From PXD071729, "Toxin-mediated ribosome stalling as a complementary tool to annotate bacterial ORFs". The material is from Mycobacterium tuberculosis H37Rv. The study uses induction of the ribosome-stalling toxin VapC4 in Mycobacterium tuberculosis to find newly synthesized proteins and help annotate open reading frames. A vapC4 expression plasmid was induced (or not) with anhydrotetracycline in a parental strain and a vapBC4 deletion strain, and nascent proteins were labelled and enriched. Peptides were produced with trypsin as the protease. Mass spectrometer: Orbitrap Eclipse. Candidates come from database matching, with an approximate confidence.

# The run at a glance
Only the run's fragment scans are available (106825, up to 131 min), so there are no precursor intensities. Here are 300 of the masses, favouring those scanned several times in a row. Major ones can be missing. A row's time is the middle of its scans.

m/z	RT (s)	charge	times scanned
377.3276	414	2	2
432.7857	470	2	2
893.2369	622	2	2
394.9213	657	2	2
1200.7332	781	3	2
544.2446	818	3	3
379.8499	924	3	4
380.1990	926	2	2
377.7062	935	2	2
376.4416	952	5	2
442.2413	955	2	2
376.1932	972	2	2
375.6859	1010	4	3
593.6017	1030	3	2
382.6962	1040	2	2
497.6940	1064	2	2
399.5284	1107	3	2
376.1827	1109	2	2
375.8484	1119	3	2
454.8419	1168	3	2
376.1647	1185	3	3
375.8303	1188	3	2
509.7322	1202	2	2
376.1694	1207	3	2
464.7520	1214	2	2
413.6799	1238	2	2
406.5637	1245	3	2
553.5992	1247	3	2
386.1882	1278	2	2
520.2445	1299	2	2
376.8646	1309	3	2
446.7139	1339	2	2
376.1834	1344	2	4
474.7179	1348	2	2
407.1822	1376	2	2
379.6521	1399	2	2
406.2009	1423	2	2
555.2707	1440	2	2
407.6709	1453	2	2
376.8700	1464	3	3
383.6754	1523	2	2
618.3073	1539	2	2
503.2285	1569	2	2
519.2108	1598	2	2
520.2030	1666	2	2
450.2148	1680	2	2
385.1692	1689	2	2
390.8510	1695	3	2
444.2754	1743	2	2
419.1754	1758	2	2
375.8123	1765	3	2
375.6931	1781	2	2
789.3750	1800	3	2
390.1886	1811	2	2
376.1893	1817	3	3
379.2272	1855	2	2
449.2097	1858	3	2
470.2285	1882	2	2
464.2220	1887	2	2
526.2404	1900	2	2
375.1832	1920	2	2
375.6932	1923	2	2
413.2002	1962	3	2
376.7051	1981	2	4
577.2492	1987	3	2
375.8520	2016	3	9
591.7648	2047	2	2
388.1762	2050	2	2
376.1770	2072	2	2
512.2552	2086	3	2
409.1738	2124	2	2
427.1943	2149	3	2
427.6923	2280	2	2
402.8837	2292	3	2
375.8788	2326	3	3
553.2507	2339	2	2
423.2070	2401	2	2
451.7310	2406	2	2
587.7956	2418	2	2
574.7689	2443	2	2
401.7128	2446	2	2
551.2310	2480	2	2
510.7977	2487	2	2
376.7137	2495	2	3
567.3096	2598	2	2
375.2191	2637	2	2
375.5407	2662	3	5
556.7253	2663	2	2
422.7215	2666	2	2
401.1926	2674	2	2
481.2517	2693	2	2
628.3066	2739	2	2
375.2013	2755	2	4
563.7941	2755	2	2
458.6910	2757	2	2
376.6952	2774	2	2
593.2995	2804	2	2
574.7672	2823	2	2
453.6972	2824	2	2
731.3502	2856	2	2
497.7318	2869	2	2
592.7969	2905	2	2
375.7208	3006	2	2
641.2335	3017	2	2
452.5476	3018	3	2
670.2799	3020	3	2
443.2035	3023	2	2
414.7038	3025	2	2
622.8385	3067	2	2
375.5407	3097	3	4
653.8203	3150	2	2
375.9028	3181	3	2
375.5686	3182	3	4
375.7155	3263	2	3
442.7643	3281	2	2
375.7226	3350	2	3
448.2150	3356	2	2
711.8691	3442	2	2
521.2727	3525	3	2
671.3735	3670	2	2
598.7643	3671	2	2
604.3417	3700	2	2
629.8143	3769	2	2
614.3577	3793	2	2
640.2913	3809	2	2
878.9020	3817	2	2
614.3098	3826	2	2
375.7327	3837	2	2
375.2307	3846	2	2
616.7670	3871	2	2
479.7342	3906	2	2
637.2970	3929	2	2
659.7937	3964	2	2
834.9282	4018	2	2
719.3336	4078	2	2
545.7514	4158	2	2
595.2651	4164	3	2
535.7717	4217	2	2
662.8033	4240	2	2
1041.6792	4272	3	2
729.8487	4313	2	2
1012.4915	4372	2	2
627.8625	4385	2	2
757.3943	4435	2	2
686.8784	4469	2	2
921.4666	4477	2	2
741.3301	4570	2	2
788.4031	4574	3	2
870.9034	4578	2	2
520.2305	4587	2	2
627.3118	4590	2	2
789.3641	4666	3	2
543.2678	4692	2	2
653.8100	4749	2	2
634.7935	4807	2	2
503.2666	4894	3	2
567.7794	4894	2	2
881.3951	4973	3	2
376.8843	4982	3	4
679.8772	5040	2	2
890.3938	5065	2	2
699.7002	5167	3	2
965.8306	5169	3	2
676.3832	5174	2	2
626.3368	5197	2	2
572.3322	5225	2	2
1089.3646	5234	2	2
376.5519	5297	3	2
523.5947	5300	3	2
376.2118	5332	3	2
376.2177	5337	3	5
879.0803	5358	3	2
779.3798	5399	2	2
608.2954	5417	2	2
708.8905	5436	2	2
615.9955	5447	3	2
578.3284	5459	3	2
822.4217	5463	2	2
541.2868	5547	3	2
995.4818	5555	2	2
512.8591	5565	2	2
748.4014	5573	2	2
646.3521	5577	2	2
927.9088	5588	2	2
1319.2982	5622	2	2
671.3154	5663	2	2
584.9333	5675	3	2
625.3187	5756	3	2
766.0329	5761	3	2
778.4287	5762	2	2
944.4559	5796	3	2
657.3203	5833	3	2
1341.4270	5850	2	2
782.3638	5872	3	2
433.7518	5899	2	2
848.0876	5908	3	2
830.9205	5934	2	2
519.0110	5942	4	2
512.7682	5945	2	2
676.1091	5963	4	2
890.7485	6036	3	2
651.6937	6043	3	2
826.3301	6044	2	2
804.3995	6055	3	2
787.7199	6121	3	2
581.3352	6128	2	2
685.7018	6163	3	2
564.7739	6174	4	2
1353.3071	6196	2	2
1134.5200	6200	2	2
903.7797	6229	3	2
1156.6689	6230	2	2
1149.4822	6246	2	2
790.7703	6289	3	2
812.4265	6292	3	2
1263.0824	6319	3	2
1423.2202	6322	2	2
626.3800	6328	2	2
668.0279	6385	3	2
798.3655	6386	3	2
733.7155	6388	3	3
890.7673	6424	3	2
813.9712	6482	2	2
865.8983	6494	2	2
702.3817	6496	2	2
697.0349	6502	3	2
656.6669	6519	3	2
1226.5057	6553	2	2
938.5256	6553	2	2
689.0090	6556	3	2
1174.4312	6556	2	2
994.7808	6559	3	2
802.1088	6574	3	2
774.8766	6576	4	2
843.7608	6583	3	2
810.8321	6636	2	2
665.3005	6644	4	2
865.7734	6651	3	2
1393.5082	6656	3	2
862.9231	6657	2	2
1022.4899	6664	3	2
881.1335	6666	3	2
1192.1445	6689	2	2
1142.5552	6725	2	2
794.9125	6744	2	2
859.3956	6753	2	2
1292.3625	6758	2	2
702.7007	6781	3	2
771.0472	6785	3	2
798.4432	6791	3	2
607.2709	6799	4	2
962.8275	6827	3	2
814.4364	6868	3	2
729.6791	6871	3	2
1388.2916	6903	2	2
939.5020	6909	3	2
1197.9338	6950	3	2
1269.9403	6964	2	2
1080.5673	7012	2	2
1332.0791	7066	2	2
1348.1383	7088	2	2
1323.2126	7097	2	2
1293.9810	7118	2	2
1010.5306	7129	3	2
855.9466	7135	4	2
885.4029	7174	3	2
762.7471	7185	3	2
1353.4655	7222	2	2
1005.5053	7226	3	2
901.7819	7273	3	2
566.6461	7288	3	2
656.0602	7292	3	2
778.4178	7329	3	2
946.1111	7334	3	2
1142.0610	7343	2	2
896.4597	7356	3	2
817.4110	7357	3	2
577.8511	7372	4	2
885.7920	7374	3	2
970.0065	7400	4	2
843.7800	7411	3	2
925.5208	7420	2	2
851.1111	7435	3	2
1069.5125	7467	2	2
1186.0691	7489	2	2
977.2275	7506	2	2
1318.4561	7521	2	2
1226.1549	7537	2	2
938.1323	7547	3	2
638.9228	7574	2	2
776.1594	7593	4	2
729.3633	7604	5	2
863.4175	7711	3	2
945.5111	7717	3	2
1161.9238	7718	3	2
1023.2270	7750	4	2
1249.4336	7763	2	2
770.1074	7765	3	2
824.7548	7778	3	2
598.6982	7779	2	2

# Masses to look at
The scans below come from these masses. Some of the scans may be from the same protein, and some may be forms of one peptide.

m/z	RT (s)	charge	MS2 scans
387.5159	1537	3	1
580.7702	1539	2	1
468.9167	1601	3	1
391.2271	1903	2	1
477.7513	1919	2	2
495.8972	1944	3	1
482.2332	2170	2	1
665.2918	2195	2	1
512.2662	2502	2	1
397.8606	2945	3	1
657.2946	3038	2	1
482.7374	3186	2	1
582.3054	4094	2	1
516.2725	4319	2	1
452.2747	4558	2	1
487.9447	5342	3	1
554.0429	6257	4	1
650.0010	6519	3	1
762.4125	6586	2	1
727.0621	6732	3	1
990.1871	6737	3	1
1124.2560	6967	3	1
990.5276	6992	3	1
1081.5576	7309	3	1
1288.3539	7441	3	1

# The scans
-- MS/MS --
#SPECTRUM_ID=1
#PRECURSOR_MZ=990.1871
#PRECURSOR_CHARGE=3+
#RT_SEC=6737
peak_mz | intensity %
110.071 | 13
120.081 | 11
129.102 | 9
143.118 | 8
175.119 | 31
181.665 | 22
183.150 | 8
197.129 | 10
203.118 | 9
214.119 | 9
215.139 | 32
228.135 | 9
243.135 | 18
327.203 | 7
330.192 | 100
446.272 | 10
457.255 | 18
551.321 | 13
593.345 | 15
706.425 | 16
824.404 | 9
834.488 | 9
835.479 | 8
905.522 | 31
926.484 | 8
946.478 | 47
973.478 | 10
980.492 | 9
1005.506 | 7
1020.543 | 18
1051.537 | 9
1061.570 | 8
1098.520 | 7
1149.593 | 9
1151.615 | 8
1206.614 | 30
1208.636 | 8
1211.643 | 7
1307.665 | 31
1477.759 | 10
First choice: ELVNLINAHGPYAVGITGEDAQLFTAVR
Reliability: 99%
Explained peaks: imm H 110.07, imm F 120.08, y1+ 175.12, internal VN 214.12, a2+ 215.14, internal NL 228.14, b2+ 243.14, internal LVN 327.20, y4+ 446.27, b5-H2O+ 551.32, y5+ 593.35, y6+ 706.43, y7+ 834.49, y8+ 905.52, y9+ 1020.54, y20++ 1051.54, b10+ 1061.57, y10+ 1149.59, y11+ 1206.61, y12+ 1307.67, y14+ 1477.76

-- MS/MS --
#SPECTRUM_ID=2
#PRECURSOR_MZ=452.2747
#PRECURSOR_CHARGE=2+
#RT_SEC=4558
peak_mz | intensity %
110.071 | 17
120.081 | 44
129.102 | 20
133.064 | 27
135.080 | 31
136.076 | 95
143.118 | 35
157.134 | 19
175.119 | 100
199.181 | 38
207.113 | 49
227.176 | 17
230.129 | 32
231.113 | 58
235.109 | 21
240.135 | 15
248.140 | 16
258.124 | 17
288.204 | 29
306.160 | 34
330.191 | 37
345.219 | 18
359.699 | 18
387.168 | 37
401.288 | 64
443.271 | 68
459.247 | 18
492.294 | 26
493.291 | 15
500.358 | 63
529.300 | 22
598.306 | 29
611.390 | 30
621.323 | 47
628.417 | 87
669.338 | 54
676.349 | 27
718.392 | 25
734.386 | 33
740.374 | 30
First choice: QFQVLLR
Reliability: 99%
Explained peaks: imm F 120.08, y1+ 175.12, a2+ 248.14, b2-H2O+ 258.12, y2+ 288.20, b3-NH3+ 387.17, y3+ 401.29, precursor-H2O++ 443.27, y4+ 500.36, y5-NH3+ 611.39, y5+ 628.42

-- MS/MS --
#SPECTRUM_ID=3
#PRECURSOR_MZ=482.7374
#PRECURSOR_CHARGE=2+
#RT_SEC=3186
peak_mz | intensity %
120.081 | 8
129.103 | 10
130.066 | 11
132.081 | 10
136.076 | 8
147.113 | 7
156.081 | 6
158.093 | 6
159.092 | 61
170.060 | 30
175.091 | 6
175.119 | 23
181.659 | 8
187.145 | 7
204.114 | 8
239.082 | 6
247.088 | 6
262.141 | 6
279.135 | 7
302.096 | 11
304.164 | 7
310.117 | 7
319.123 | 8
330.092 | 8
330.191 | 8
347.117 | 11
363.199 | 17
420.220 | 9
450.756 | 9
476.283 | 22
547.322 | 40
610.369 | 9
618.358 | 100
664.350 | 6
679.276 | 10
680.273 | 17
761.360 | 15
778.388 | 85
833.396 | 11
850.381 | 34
First choice: WC(+57.02)AALSTR
Reliability: 99%
Explained peaks: y1-NH3+ 158.09, imm W 159.09, y1+ 175.12, a2+ 319.12, b2+ 347.12, y3+ 363.20, y4+ 476.28, y5+ 547.32, y6+ 618.36, y7-NH3+ 761.36, y7+ 778.39

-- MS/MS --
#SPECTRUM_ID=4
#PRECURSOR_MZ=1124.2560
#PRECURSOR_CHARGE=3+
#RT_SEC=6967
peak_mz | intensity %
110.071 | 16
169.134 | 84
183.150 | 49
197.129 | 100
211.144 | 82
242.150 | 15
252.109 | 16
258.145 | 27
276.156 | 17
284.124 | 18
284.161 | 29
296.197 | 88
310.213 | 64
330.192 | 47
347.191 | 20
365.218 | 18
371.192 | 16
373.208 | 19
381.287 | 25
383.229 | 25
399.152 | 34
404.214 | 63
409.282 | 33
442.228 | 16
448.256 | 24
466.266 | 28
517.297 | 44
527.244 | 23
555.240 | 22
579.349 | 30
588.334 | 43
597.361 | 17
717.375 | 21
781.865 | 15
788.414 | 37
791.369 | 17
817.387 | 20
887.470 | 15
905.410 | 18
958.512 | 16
First choice: IPVVSTLAPDADGVVHNINADTAAAAVAEALGAEK
Reliability: 90%
Explained peaks: imm H 110.07, internal PV-CO 169.13, a2+ 183.15, internal PV 197.13, b2+ 211.14, internal AAV 242.15, internal HN 252.11, y2-H2O+ 258.15, y2+ 276.16, internal APD 284.12, internal PVV 296.20, b3+ 310.21, y3+ 347.19, internal DGVV 371.19, internal STLA 373.21, a4+ 381.29, internal PVVS 383.23, internal PDAD 399.15, y4+ 404.21, b4+ 409.28, y5+ 517.30, internal PDADGV 555.24, b6-H2O+ 579.35, y6+ 588.33, b6+ 597.36, y7+ 717.38, y8+ 788.41, y9+ 887.47, y10+ 958.51

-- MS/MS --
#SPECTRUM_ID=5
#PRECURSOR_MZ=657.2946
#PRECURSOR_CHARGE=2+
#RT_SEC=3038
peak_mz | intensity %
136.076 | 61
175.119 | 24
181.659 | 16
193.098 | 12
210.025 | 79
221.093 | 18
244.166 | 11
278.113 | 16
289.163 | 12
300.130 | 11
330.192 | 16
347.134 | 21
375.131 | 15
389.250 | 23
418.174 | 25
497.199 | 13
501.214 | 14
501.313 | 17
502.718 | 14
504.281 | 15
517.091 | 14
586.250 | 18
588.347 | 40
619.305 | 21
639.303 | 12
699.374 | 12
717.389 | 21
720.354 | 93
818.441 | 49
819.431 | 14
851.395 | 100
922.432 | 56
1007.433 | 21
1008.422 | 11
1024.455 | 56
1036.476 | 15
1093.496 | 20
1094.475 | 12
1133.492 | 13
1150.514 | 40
First choice: YGGNAMTDDTLR
Reliability: 99%
Explained peaks: imm Y 136.08, y1+ 175.12, a2+ 193.10, b2+ 221.09, b3+ 278.11, internal GGNA 300.13, b4-NH3+ 375.13, y3+ 389.25, internal NAMT 418.17, y4+ 504.28, y5+ 619.31, y6+ 720.35, y7+ 851.40, y8+ 922.43, y9+ 1036.48, y10+ 1093.50, y11-NH3+ 1133.49, y11+ 1150.51

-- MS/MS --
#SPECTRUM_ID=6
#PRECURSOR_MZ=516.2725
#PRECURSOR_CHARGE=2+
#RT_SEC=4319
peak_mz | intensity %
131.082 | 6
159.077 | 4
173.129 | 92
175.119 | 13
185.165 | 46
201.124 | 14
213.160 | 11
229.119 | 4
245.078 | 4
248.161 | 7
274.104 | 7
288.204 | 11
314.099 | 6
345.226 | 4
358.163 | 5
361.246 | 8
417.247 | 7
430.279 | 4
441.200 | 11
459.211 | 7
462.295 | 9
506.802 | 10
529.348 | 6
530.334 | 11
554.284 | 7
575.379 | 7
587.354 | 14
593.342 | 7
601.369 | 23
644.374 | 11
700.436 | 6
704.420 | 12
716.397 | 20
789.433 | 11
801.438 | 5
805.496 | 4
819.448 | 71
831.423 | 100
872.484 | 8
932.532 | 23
First choice: SIDDALELR
Reliability: 99%
Explained peaks: a2+ 173.13, y1+ 175.12, b2+ 201.12, internal ID 229.12, y2+ 288.20, y3+ 417.25, y4+ 530.33, y5+ 601.37, y6+ 716.40, y7+ 831.42
Probable co-eluting peptide: VLDELTLTK (2+), giving b2+ 213.16, y2+ 248.16, y3+ 361.25, y4+ 462.30, y5+ 575.38, y6+ 704.42, y7+ 819.45, y8+ 932.53

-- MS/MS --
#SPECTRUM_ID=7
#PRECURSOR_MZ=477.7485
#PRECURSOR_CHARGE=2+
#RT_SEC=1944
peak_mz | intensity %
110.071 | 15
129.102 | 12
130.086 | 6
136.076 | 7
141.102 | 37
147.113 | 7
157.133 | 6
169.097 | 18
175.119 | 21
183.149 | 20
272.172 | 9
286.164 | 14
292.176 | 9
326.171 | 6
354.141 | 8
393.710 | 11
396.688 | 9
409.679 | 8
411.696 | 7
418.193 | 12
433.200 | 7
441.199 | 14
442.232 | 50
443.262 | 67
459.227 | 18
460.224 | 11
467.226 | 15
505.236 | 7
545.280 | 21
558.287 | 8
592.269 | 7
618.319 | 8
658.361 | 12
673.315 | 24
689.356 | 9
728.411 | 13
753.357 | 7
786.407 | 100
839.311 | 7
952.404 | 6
First choice: APLDDPGAAK
Reliability: 99%
Explained peaks: y1-H2O+ 129.10, y1-NH3+ 130.09, a2+ 141.10, y1+ 147.11, b2+ 169.10, internal PLD 326.17, y8++ 393.71, internal PLDD 441.20, y9++ 442.23, y5+ 443.26, y6+ 558.29, y7+ 673.32, y8+ 786.41
Probable co-eluting peptide: HSEIM(+15.99)GTINQQR (3+), giving y1+ 175.12, b3+ 354.14, b4+ 467.23, y4+ 545.28, y5+ 658.36

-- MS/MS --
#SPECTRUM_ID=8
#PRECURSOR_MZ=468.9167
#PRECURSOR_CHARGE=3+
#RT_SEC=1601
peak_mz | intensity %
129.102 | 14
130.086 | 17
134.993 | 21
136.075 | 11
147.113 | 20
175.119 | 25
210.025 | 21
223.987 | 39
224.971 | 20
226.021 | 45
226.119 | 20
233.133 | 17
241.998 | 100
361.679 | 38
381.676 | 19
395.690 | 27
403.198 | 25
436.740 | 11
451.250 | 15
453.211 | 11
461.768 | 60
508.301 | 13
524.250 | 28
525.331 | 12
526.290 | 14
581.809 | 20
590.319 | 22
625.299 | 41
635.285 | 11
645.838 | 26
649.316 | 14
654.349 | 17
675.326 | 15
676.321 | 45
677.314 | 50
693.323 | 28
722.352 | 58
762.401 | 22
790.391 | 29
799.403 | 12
First choice: PQQEPTAQPPRR
Reliability: 99%
Explained peaks: y1+ 175.12, b2+ 226.12, y8++ 461.77, y4-NH3+ 508.30, y4+ 525.33, y9++ 526.29, y10-NH3++ 581.81, y10++ 590.32, y11-NH3++ 645.84, y11++ 654.35

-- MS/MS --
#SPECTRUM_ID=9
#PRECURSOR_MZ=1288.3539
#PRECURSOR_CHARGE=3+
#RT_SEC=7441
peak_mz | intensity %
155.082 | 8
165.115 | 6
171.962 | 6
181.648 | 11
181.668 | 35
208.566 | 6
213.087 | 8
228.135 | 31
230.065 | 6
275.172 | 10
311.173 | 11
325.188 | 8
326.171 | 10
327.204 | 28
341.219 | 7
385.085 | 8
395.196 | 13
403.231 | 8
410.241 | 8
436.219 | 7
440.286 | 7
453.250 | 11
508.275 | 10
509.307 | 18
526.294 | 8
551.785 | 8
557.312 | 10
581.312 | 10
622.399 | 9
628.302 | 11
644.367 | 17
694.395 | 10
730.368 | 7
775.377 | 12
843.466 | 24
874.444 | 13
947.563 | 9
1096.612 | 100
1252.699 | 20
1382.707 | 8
First choice: VQVLPDLSIPGYPNVFVVGDMAAVEGVPGVAQGAIQGAK
Reliability: 60%
Explained peaks: internal PG 155.08, internal PD 213.09, b2+ 228.14, y3+ 275.17, internal PNV 311.17, internal PGVA 325.19, internal LPD 326.17, b3+ 327.20, internal QVL 341.22, y4+ 403.23, b4+ 440.29, internal PNVFV 557.31, y7+ 644.37, y9+ 843.47, b9-H2O+ 947.56, y12+ 1096.61, y14+ 1252.70

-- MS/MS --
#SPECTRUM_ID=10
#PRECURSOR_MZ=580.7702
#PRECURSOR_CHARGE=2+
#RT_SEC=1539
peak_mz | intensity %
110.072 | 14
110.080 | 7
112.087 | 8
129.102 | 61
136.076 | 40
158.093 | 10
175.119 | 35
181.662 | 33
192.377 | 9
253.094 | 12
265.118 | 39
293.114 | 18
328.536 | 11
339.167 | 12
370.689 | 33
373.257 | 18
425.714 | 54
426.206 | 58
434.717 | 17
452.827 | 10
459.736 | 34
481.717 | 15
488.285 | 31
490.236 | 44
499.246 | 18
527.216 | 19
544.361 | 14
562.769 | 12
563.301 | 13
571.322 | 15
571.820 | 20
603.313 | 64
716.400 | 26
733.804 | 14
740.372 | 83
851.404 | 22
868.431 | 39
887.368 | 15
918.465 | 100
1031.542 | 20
First choice: YEQHDDVVR
Reliability: 99%
Explained peaks: imm H 110.07, imm R-NH3 112.09, imm Y 136.08, y1-NH3+ 158.09, y1+ 175.12, internal HD 253.09, a2+ 265.12, b2+ 293.11, y6++ 370.69, y3+ 373.26, y7-H2O++ 425.71, y7-NH3++ 426.21, y7++ 434.72, y4+ 488.29, y8-H2O++ 490.24, y8++ 499.25, y5+ 603.31, y6+ 740.37, y7-NH3+ 851.40, y7+ 868.43, b7+ 887.37

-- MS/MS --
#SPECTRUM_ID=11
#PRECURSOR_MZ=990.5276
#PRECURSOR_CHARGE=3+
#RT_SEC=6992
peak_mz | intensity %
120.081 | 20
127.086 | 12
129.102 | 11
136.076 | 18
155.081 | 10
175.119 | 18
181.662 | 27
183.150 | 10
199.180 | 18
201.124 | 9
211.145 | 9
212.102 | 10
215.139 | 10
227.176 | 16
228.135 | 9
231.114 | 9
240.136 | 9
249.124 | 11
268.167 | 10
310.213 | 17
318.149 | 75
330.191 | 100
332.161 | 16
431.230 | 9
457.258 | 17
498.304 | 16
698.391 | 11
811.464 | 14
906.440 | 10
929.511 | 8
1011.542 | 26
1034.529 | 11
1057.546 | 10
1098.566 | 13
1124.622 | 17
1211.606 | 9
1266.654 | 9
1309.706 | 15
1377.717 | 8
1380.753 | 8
First choice: LLTFTVVGAGPTGVEM(+15.99)AGQIAELAEHTLK
Reliability: 90%
Explained peaks: imm F 120.08, y1-H2O+ 129.10, a2+ 199.18, b2+ 227.18, internal VGA 228.14, b3-H2O+ 310.21, y4+ 498.30, y6+ 698.39, y7+ 811.46, y9+ 1011.54, y20++ 1034.53, y22++ 1098.57, y10+ 1124.62, y12+ 1309.71, y13+ 1380.75

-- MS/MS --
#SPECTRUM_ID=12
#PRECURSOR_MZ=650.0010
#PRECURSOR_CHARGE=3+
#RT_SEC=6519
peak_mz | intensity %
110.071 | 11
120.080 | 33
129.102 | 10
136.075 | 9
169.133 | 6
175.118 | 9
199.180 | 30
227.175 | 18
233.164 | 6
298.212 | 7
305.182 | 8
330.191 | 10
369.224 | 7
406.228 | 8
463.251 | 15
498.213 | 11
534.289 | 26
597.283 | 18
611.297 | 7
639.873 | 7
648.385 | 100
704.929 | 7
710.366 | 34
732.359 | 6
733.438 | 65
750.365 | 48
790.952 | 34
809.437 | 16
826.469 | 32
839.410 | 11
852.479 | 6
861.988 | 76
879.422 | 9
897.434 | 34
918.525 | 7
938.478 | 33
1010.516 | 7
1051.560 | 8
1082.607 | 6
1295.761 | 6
First choice: VTHC(+57.02)VLVELFTDAGTGTK
Reliability: 99%
Explained peaks: imm H 110.07, imm F 120.08, y1-H2O+ 129.10, y3+ 305.18, y4+ 406.23, y5+ 463.25, b4+ 498.21, y6+ 534.29, b5+ 597.28, b6+ 710.37, y8-H2O+ 732.36, y8+ 750.37, b7+ 809.44, y9-H2O+ 879.42, y9+ 897.43, b8+ 938.48, y10+ 1010.52, b9+ 1051.56

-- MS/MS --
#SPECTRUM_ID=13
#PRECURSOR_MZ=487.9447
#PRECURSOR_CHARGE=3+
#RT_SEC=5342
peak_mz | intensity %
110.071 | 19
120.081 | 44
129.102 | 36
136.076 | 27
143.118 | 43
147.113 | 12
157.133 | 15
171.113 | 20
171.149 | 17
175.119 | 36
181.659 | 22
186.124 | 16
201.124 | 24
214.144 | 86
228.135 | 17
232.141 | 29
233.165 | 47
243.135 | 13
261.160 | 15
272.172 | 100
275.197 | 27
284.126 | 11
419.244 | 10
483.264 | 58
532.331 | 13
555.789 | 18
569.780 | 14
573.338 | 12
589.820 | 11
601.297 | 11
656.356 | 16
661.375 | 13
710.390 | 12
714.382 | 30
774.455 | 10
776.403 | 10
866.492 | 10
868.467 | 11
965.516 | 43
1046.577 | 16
First choice: AVIGGVPSAHIIDGR
Reliability: 99%
Explained peaks: imm H 110.07, a2+ 143.12, b2+ 171.11, y1+ 175.12, internal IGG 228.14, y2+ 232.14, y9++ 483.26, y5+ 573.34, y12++ 589.82, y6+ 710.39, y8+ 868.47, y9+ 965.52, y10-H2O+ 1046.58

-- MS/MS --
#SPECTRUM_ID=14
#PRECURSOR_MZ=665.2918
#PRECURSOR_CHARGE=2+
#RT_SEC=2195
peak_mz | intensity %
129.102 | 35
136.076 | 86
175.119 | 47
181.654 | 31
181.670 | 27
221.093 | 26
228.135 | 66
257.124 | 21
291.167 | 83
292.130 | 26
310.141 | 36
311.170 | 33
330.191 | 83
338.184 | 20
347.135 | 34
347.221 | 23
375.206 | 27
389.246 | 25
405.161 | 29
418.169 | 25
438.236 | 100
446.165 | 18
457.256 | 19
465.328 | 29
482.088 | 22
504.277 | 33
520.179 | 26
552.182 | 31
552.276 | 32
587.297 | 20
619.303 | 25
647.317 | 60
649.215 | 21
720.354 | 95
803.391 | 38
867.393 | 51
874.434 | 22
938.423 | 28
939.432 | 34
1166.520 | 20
Against scan 5, the neutral mass is about 15.99 Da heavier. The peaks in common include scan 5's b2+, y1+, y3+, y4+, y5+ and y6+. Shifted by that mass: that scan's y7+ to 867.39, y8+ to 938.42, y11+ to 1166.52.
First choice: YGGNAM(+15.99)TDDTLR
Reliability: 99%
Explained peaks: imm Y 136.08, y1+ 175.12, b2+ 221.09, y3+ 389.25, b5-NH3+ 446.17, y4+ 504.28, y5+ 619.30, y6+ 720.35, y7-CH4SO+ 803.39, y7+ 867.39, y8+ 938.42, y11+ 1166.52

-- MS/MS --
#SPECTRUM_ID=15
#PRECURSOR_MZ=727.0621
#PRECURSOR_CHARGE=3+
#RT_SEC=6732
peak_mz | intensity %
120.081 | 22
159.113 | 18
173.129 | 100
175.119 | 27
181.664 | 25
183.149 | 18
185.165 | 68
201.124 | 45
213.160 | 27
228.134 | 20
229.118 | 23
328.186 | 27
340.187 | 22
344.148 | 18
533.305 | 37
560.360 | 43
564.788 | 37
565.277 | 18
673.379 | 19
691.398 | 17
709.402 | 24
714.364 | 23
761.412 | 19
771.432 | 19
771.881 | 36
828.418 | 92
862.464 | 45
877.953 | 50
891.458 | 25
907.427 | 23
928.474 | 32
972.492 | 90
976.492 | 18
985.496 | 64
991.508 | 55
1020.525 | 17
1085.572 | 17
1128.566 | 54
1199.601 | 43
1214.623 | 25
First choice: TVIDVINPIELPSDITFHR
Reliability: 90%
Explained peaks: imm F 120.08, a2+ 173.13, y1+ 175.12, b2+ 201.12, y5-H2O++ 328.19, internal PIE 340.19, y5+ 673.38, y8+ 972.49, y9+ 1085.57, y10+ 1214.62

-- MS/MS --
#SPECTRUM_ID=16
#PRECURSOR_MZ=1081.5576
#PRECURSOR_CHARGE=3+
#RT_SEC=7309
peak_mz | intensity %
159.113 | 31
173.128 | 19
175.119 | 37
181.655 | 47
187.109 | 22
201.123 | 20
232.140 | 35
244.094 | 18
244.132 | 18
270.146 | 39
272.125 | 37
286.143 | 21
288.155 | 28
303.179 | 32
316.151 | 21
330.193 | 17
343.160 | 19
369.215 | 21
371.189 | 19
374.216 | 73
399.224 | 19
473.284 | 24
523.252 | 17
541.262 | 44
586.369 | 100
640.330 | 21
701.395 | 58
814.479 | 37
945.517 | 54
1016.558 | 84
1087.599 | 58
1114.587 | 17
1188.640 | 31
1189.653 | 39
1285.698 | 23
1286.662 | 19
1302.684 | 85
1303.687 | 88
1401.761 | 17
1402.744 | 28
First choice: SVTVDGVATDIGLVGDVDQVNTAAMLDLVAAGR
Reliability: 99%
Explained peaks: a2+ 159.11, internal VT-CO 173.13, y1+ 175.12, b2+ 187.11, internal VT 201.12, y2+ 232.14, internal DQ 244.09, b3-H2O+ 270.15, internal VDG 272.13, b3+ 288.16, y3+ 303.18, internal TVD 316.15, internal VDQ 343.16, b4-H2O+ 369.22, y4+ 374.22, internal DIGL 399.22, y5+ 473.28, b6-H2O+ 541.26, y6+ 586.37, b7-H2O+ 640.33, y7+ 701.40, y8+ 814.48, y9+ 945.52, y10+ 1016.56, y11+ 1087.60, y12+ 1188.64, y12+ iso1 1189.65, y13+ 1302.68, y13+ iso1 1303.69, y14+ 1401.76

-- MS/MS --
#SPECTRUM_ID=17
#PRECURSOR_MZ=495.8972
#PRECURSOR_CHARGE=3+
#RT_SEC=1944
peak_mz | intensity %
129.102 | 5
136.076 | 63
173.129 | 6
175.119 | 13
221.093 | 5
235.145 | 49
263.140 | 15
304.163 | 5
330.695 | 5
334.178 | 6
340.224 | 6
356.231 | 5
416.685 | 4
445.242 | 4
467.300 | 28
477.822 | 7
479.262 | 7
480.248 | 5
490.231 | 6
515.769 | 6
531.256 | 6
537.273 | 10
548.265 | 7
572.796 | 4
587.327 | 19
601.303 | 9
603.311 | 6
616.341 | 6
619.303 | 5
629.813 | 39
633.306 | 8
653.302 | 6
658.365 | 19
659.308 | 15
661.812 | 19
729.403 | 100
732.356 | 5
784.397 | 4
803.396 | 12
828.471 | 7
First choice: YGGNAM(+15.99)TDDTLRR
Reliability: 90%
Explained peaks: imm Y 136.08, y1+ 175.12, b2+ 221.09, y5++ 330.70, y11-CH4SO++ 601.30, y12-CH4SO++ 629.81, y11++ 633.31, y12-NH3++ 653.30, y12++ 661.81
Probable co-eluting peptide: YVAAGNAAVR (2+), giving b2+ 263.14, b3+ 334.18, y6+ 587.33, y7+ 658.37, y8+ 729.40, y9+ 828.47

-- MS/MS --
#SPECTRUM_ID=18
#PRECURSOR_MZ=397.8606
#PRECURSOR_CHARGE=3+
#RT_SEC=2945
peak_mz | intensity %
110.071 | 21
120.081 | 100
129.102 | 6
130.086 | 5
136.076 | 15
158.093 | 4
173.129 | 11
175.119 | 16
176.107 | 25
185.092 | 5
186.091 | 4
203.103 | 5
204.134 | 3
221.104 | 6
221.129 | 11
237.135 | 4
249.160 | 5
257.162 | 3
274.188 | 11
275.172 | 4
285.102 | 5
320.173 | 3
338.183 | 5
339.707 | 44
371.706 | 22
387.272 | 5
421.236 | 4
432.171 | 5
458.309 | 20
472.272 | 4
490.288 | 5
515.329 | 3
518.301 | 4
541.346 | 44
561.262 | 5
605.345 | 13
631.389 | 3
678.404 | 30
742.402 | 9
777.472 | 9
First choice: M(+15.99)HFVVGDDVR picked at isotope +1
Reliability: 65%
Explained peaks: imm H 110.07, imm F 120.08, y1-NH3+ 158.09, y1+ 175.12, b2-CH4SO+ 221.10, y2-NH3+ 257.16, y2+ 274.19, b2+ 285.10, b3+ 432.17, y5+ 561.26

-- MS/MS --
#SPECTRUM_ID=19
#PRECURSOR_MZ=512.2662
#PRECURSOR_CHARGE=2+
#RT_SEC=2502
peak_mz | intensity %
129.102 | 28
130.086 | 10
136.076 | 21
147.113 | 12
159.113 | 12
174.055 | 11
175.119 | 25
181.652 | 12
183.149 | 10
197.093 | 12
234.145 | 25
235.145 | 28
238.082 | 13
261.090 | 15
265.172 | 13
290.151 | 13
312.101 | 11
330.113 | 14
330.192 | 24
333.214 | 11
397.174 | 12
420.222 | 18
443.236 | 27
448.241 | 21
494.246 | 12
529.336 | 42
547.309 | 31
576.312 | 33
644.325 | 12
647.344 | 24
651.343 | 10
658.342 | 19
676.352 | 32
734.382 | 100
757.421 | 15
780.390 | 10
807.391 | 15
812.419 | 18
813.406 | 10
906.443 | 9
First choice: VW(+3.99)SAGVSASR
Reliability: 90%
Explained peaks: y1+ 175.12, b2+ 290.15, y4+ 420.22, y6+ 576.31, y7+ 647.34, y8+ 734.38, y9-H2O+ 906.44

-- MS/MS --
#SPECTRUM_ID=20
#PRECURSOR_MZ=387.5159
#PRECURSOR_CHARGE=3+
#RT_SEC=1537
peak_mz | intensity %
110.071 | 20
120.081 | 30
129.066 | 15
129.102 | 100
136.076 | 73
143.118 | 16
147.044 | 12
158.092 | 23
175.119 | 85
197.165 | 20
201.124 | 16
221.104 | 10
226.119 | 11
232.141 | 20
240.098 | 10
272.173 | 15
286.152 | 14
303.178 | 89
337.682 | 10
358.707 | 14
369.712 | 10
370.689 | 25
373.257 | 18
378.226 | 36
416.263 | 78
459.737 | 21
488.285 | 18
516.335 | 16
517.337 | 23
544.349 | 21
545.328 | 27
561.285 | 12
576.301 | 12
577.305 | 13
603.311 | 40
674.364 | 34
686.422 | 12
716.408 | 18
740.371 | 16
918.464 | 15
The same neutral mass as scan 10, in a different charge state and at about the same time. The peaks in common include scan 10's y1+, y3+, y4+, y5+, y6+ and y6++.
First choice: YEQHDDVVR
Reliability: 99%
Explained peaks: imm H 110.07, imm Y 136.08, y1-NH3+ 158.09, y1+ 175.12, y6++ 370.69, y3+ 373.26, y4+ 488.29, y5+ 603.31, y6+ 740.37
Probable co-eluting peptide: KISDGDKLAGR (3+), giving y2+ 232.14, y3+ 303.18, y4+ 416.26, y7+ 716.41, y9+ 918.46

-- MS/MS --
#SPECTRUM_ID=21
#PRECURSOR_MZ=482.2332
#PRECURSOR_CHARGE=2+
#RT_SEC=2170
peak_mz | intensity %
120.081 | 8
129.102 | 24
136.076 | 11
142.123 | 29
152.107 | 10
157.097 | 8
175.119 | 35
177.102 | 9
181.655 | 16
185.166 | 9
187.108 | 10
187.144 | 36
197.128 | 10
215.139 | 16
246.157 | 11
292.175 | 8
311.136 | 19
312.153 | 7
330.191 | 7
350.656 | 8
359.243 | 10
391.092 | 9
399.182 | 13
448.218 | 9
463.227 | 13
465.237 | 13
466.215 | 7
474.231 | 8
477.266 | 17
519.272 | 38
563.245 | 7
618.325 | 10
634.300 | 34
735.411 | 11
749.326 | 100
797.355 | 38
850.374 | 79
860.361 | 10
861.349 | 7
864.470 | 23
First choice: LTDDC(+57.02)IAR
Reliability: 99%
Explained peaks: y1+ 175.12, a2+ 187.14, b2-H2O+ 197.13, b2+ 215.14, y2+ 246.16, b3-H2O+ 312.15, y3+ 359.24, internal DDC(+57.02) 391.09, y4+ 519.27, y5+ 634.30, y6+ 749.33, y7+ 850.37

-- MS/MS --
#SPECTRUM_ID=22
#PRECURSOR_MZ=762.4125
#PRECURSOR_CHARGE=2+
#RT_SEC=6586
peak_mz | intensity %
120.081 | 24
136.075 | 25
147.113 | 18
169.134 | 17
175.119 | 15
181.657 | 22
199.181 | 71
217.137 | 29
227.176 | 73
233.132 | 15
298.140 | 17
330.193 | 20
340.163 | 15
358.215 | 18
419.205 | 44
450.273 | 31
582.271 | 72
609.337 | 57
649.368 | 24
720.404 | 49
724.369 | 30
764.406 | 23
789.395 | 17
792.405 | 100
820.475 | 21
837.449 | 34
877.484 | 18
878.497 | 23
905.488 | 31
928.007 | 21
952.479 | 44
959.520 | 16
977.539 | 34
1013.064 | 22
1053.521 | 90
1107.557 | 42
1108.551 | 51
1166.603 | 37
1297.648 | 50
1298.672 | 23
First choice: LLMLTDIDGLYTR
Reliability: 99%
Explained peaks: imm Y 136.08, y1+ 175.12, a2+ 199.18, b2+ 227.18, b3+ 358.22, y5+ 609.34, y6+ 724.37, y7+ 837.45, y8+ 952.48, y9+ 1053.52, y10+ 1166.60, y11+ 1297.65
Probable co-eluting peptide: RFDYPLLSDAQGTVAAQFGVK (3+), giving y1+ 147.11, b3+ 419.21, y4+ 450.27, b4+ 582.27, y6+ 649.37, y7+ 720.40, b6+ 792.41, b7+ 905.49, y10+ 977.54

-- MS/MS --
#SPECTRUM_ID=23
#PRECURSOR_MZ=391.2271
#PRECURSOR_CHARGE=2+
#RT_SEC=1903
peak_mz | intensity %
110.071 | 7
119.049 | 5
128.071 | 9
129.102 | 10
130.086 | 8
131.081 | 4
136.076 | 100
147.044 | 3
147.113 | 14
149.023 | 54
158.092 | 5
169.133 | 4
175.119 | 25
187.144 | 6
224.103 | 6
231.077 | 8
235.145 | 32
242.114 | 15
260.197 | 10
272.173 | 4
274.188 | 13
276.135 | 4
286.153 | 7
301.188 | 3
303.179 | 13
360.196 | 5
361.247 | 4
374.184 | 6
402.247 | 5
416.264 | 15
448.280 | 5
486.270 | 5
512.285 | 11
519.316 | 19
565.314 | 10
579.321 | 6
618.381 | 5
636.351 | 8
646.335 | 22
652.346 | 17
First choice: YVASTIK
Reliability: 99%
Explained peaks: y1-H2O+ 129.10, y1-NH3+ 130.09, imm Y 136.08, y1+ 147.11, a2+ 235.15, y2+ 260.20, y3+ 361.25, y4+ 448.28, y5+ 519.32, y6+ 618.38

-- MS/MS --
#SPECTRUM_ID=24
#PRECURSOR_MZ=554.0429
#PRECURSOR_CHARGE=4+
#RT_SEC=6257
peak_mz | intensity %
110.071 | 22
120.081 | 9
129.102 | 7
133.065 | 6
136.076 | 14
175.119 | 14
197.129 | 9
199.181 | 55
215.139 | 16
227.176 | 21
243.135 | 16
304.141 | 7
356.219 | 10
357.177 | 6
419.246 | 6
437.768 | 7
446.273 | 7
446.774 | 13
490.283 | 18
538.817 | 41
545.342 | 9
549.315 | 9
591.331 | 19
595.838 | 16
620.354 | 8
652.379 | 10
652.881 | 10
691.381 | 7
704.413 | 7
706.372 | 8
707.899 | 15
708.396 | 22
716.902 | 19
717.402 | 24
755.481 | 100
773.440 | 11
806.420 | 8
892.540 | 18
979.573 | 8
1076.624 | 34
First choice: NC(+57.02)GIHPVVVHGGGPQITAMLR
Reliability: 90%
Explained peaks: imm H 110.07, y1+ 175.12, y3+ 419.25, y4+ 490.28, y5+ 591.33, y6+ 704.41
Probable co-eluting peptide: ILELNPSHPLVTGLR (3+), giving b2+ 227.18, b3+ 356.22, y4+ 446.27, y5+ 545.34, y7+ 755.48, y8+ 892.54, y9+ 979.57, y10+ 1076.62

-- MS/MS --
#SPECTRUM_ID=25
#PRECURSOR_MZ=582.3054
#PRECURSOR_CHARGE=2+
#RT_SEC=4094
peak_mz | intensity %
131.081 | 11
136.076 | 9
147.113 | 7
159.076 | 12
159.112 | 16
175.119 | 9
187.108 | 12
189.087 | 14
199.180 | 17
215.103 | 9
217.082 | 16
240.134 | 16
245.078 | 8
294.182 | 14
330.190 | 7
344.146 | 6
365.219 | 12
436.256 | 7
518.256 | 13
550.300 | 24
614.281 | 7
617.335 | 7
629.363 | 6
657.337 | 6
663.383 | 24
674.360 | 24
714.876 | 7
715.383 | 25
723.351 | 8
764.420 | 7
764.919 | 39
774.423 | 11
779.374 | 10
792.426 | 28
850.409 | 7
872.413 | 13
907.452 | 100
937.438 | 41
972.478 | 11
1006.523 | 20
First choice: ILSAFEQAER
Reliability: 90%
Explained peaks: y1+ 175.12, a2+ 199.18, y5-H2O+ 614.28, y6+ 779.37, y7+ 850.41, y8+ 937.44, b9-NH3+ 972.48

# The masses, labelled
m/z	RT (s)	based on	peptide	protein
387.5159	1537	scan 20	YEQHDDVVR	Rv2001
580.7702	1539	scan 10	YEQHDDVVR	Rv2001
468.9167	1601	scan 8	PQQEPTAQPPRR	ndh
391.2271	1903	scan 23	YVASTIK	ndh
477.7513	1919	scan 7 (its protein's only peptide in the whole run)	APLDDPGAAK	Probable transcriptional regulatory protein (I6X5M3) (rests on one peptide)
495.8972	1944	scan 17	YGGNAM(+15.99)TDDTLRR	argB
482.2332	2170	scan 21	LTDDC(+57.02)IAR	Rv2001
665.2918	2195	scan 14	YGGNAM(+15.99)TDDTLR	argB
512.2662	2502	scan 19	VW(+3.99)SAGVSASR	ndh
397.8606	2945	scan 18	M(+15.99)HFVVGDDVR picked at isotope +1 (uncertain)	Rv2001, if the peptide is right
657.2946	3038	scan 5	YGGNAMTDDTLR	argB
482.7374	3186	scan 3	WC(+57.02)AALSTR	Rv2001
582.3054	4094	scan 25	ILSAFEQAER	ndh
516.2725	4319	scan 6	SIDDALELR	ndh
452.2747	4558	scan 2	QFQVLLR	Possible transcriptional regulatory protein (Probably TetR-family) (P95100)
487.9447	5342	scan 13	AVIGGVPSAHIIDGR	argB
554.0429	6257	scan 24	NC(+57.02)GIHPVVVHGGGPQITAMLR	argB
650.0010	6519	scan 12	VTHC(+57.02)VLVELFTDAGTGTK	argB
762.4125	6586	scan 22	LLMLTDIDGLYTR	argB
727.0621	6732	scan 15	TVIDVINPIELPSDITFHR	Rv2001
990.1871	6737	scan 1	ELVNLINAHGPYAVGITGEDAQLFTAVR	argB
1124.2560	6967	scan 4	IPVVSTLAPDADGVVHNINADTAAAAVAEALGAEK	argB
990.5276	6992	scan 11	LLTFTVVGAGPTGVEM(+15.99)AGQIAELAEHTLK	ndh
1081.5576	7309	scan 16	SVTVDGVATDIGLVGDVDQVNTAAMLDLVAAGR	argB
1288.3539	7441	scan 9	VQVLPDLSIPGYPNVFVVGDMAAVEGVPGVAQGAIQGAK (uncertain)	ndh, if the peptide is right

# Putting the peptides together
- Scans 1, 4, 5, 12, 13, 14, 16, 17, 22 and 24: 9 peptides of Acetylglutamate kinase (argB, P9WQ01). These scans cover residues 35-47, 58-78, 112-139, 141-221 and 258-290 of its 294 residues.
- Scans 3, 10, 15, 20 and 21: 4 peptides of Uncharacterized protein Rv2001 (Rv2001, P9WLN5). These scans cover residues 72-98, 133-140 and 224-232 of its 250 residues. Scan 18 may belong here too.
- Scans 6, 8, 11, 19, 23 and 25: 6 peptides of Type II NADH:quinone oxidoreductase Ndh (ndh, P95160). These scans cover residues 3-14, 140-148, 151-160, 170-198, 275-284 and 342-348 of its 463 residues. Scan 9 may belong here too.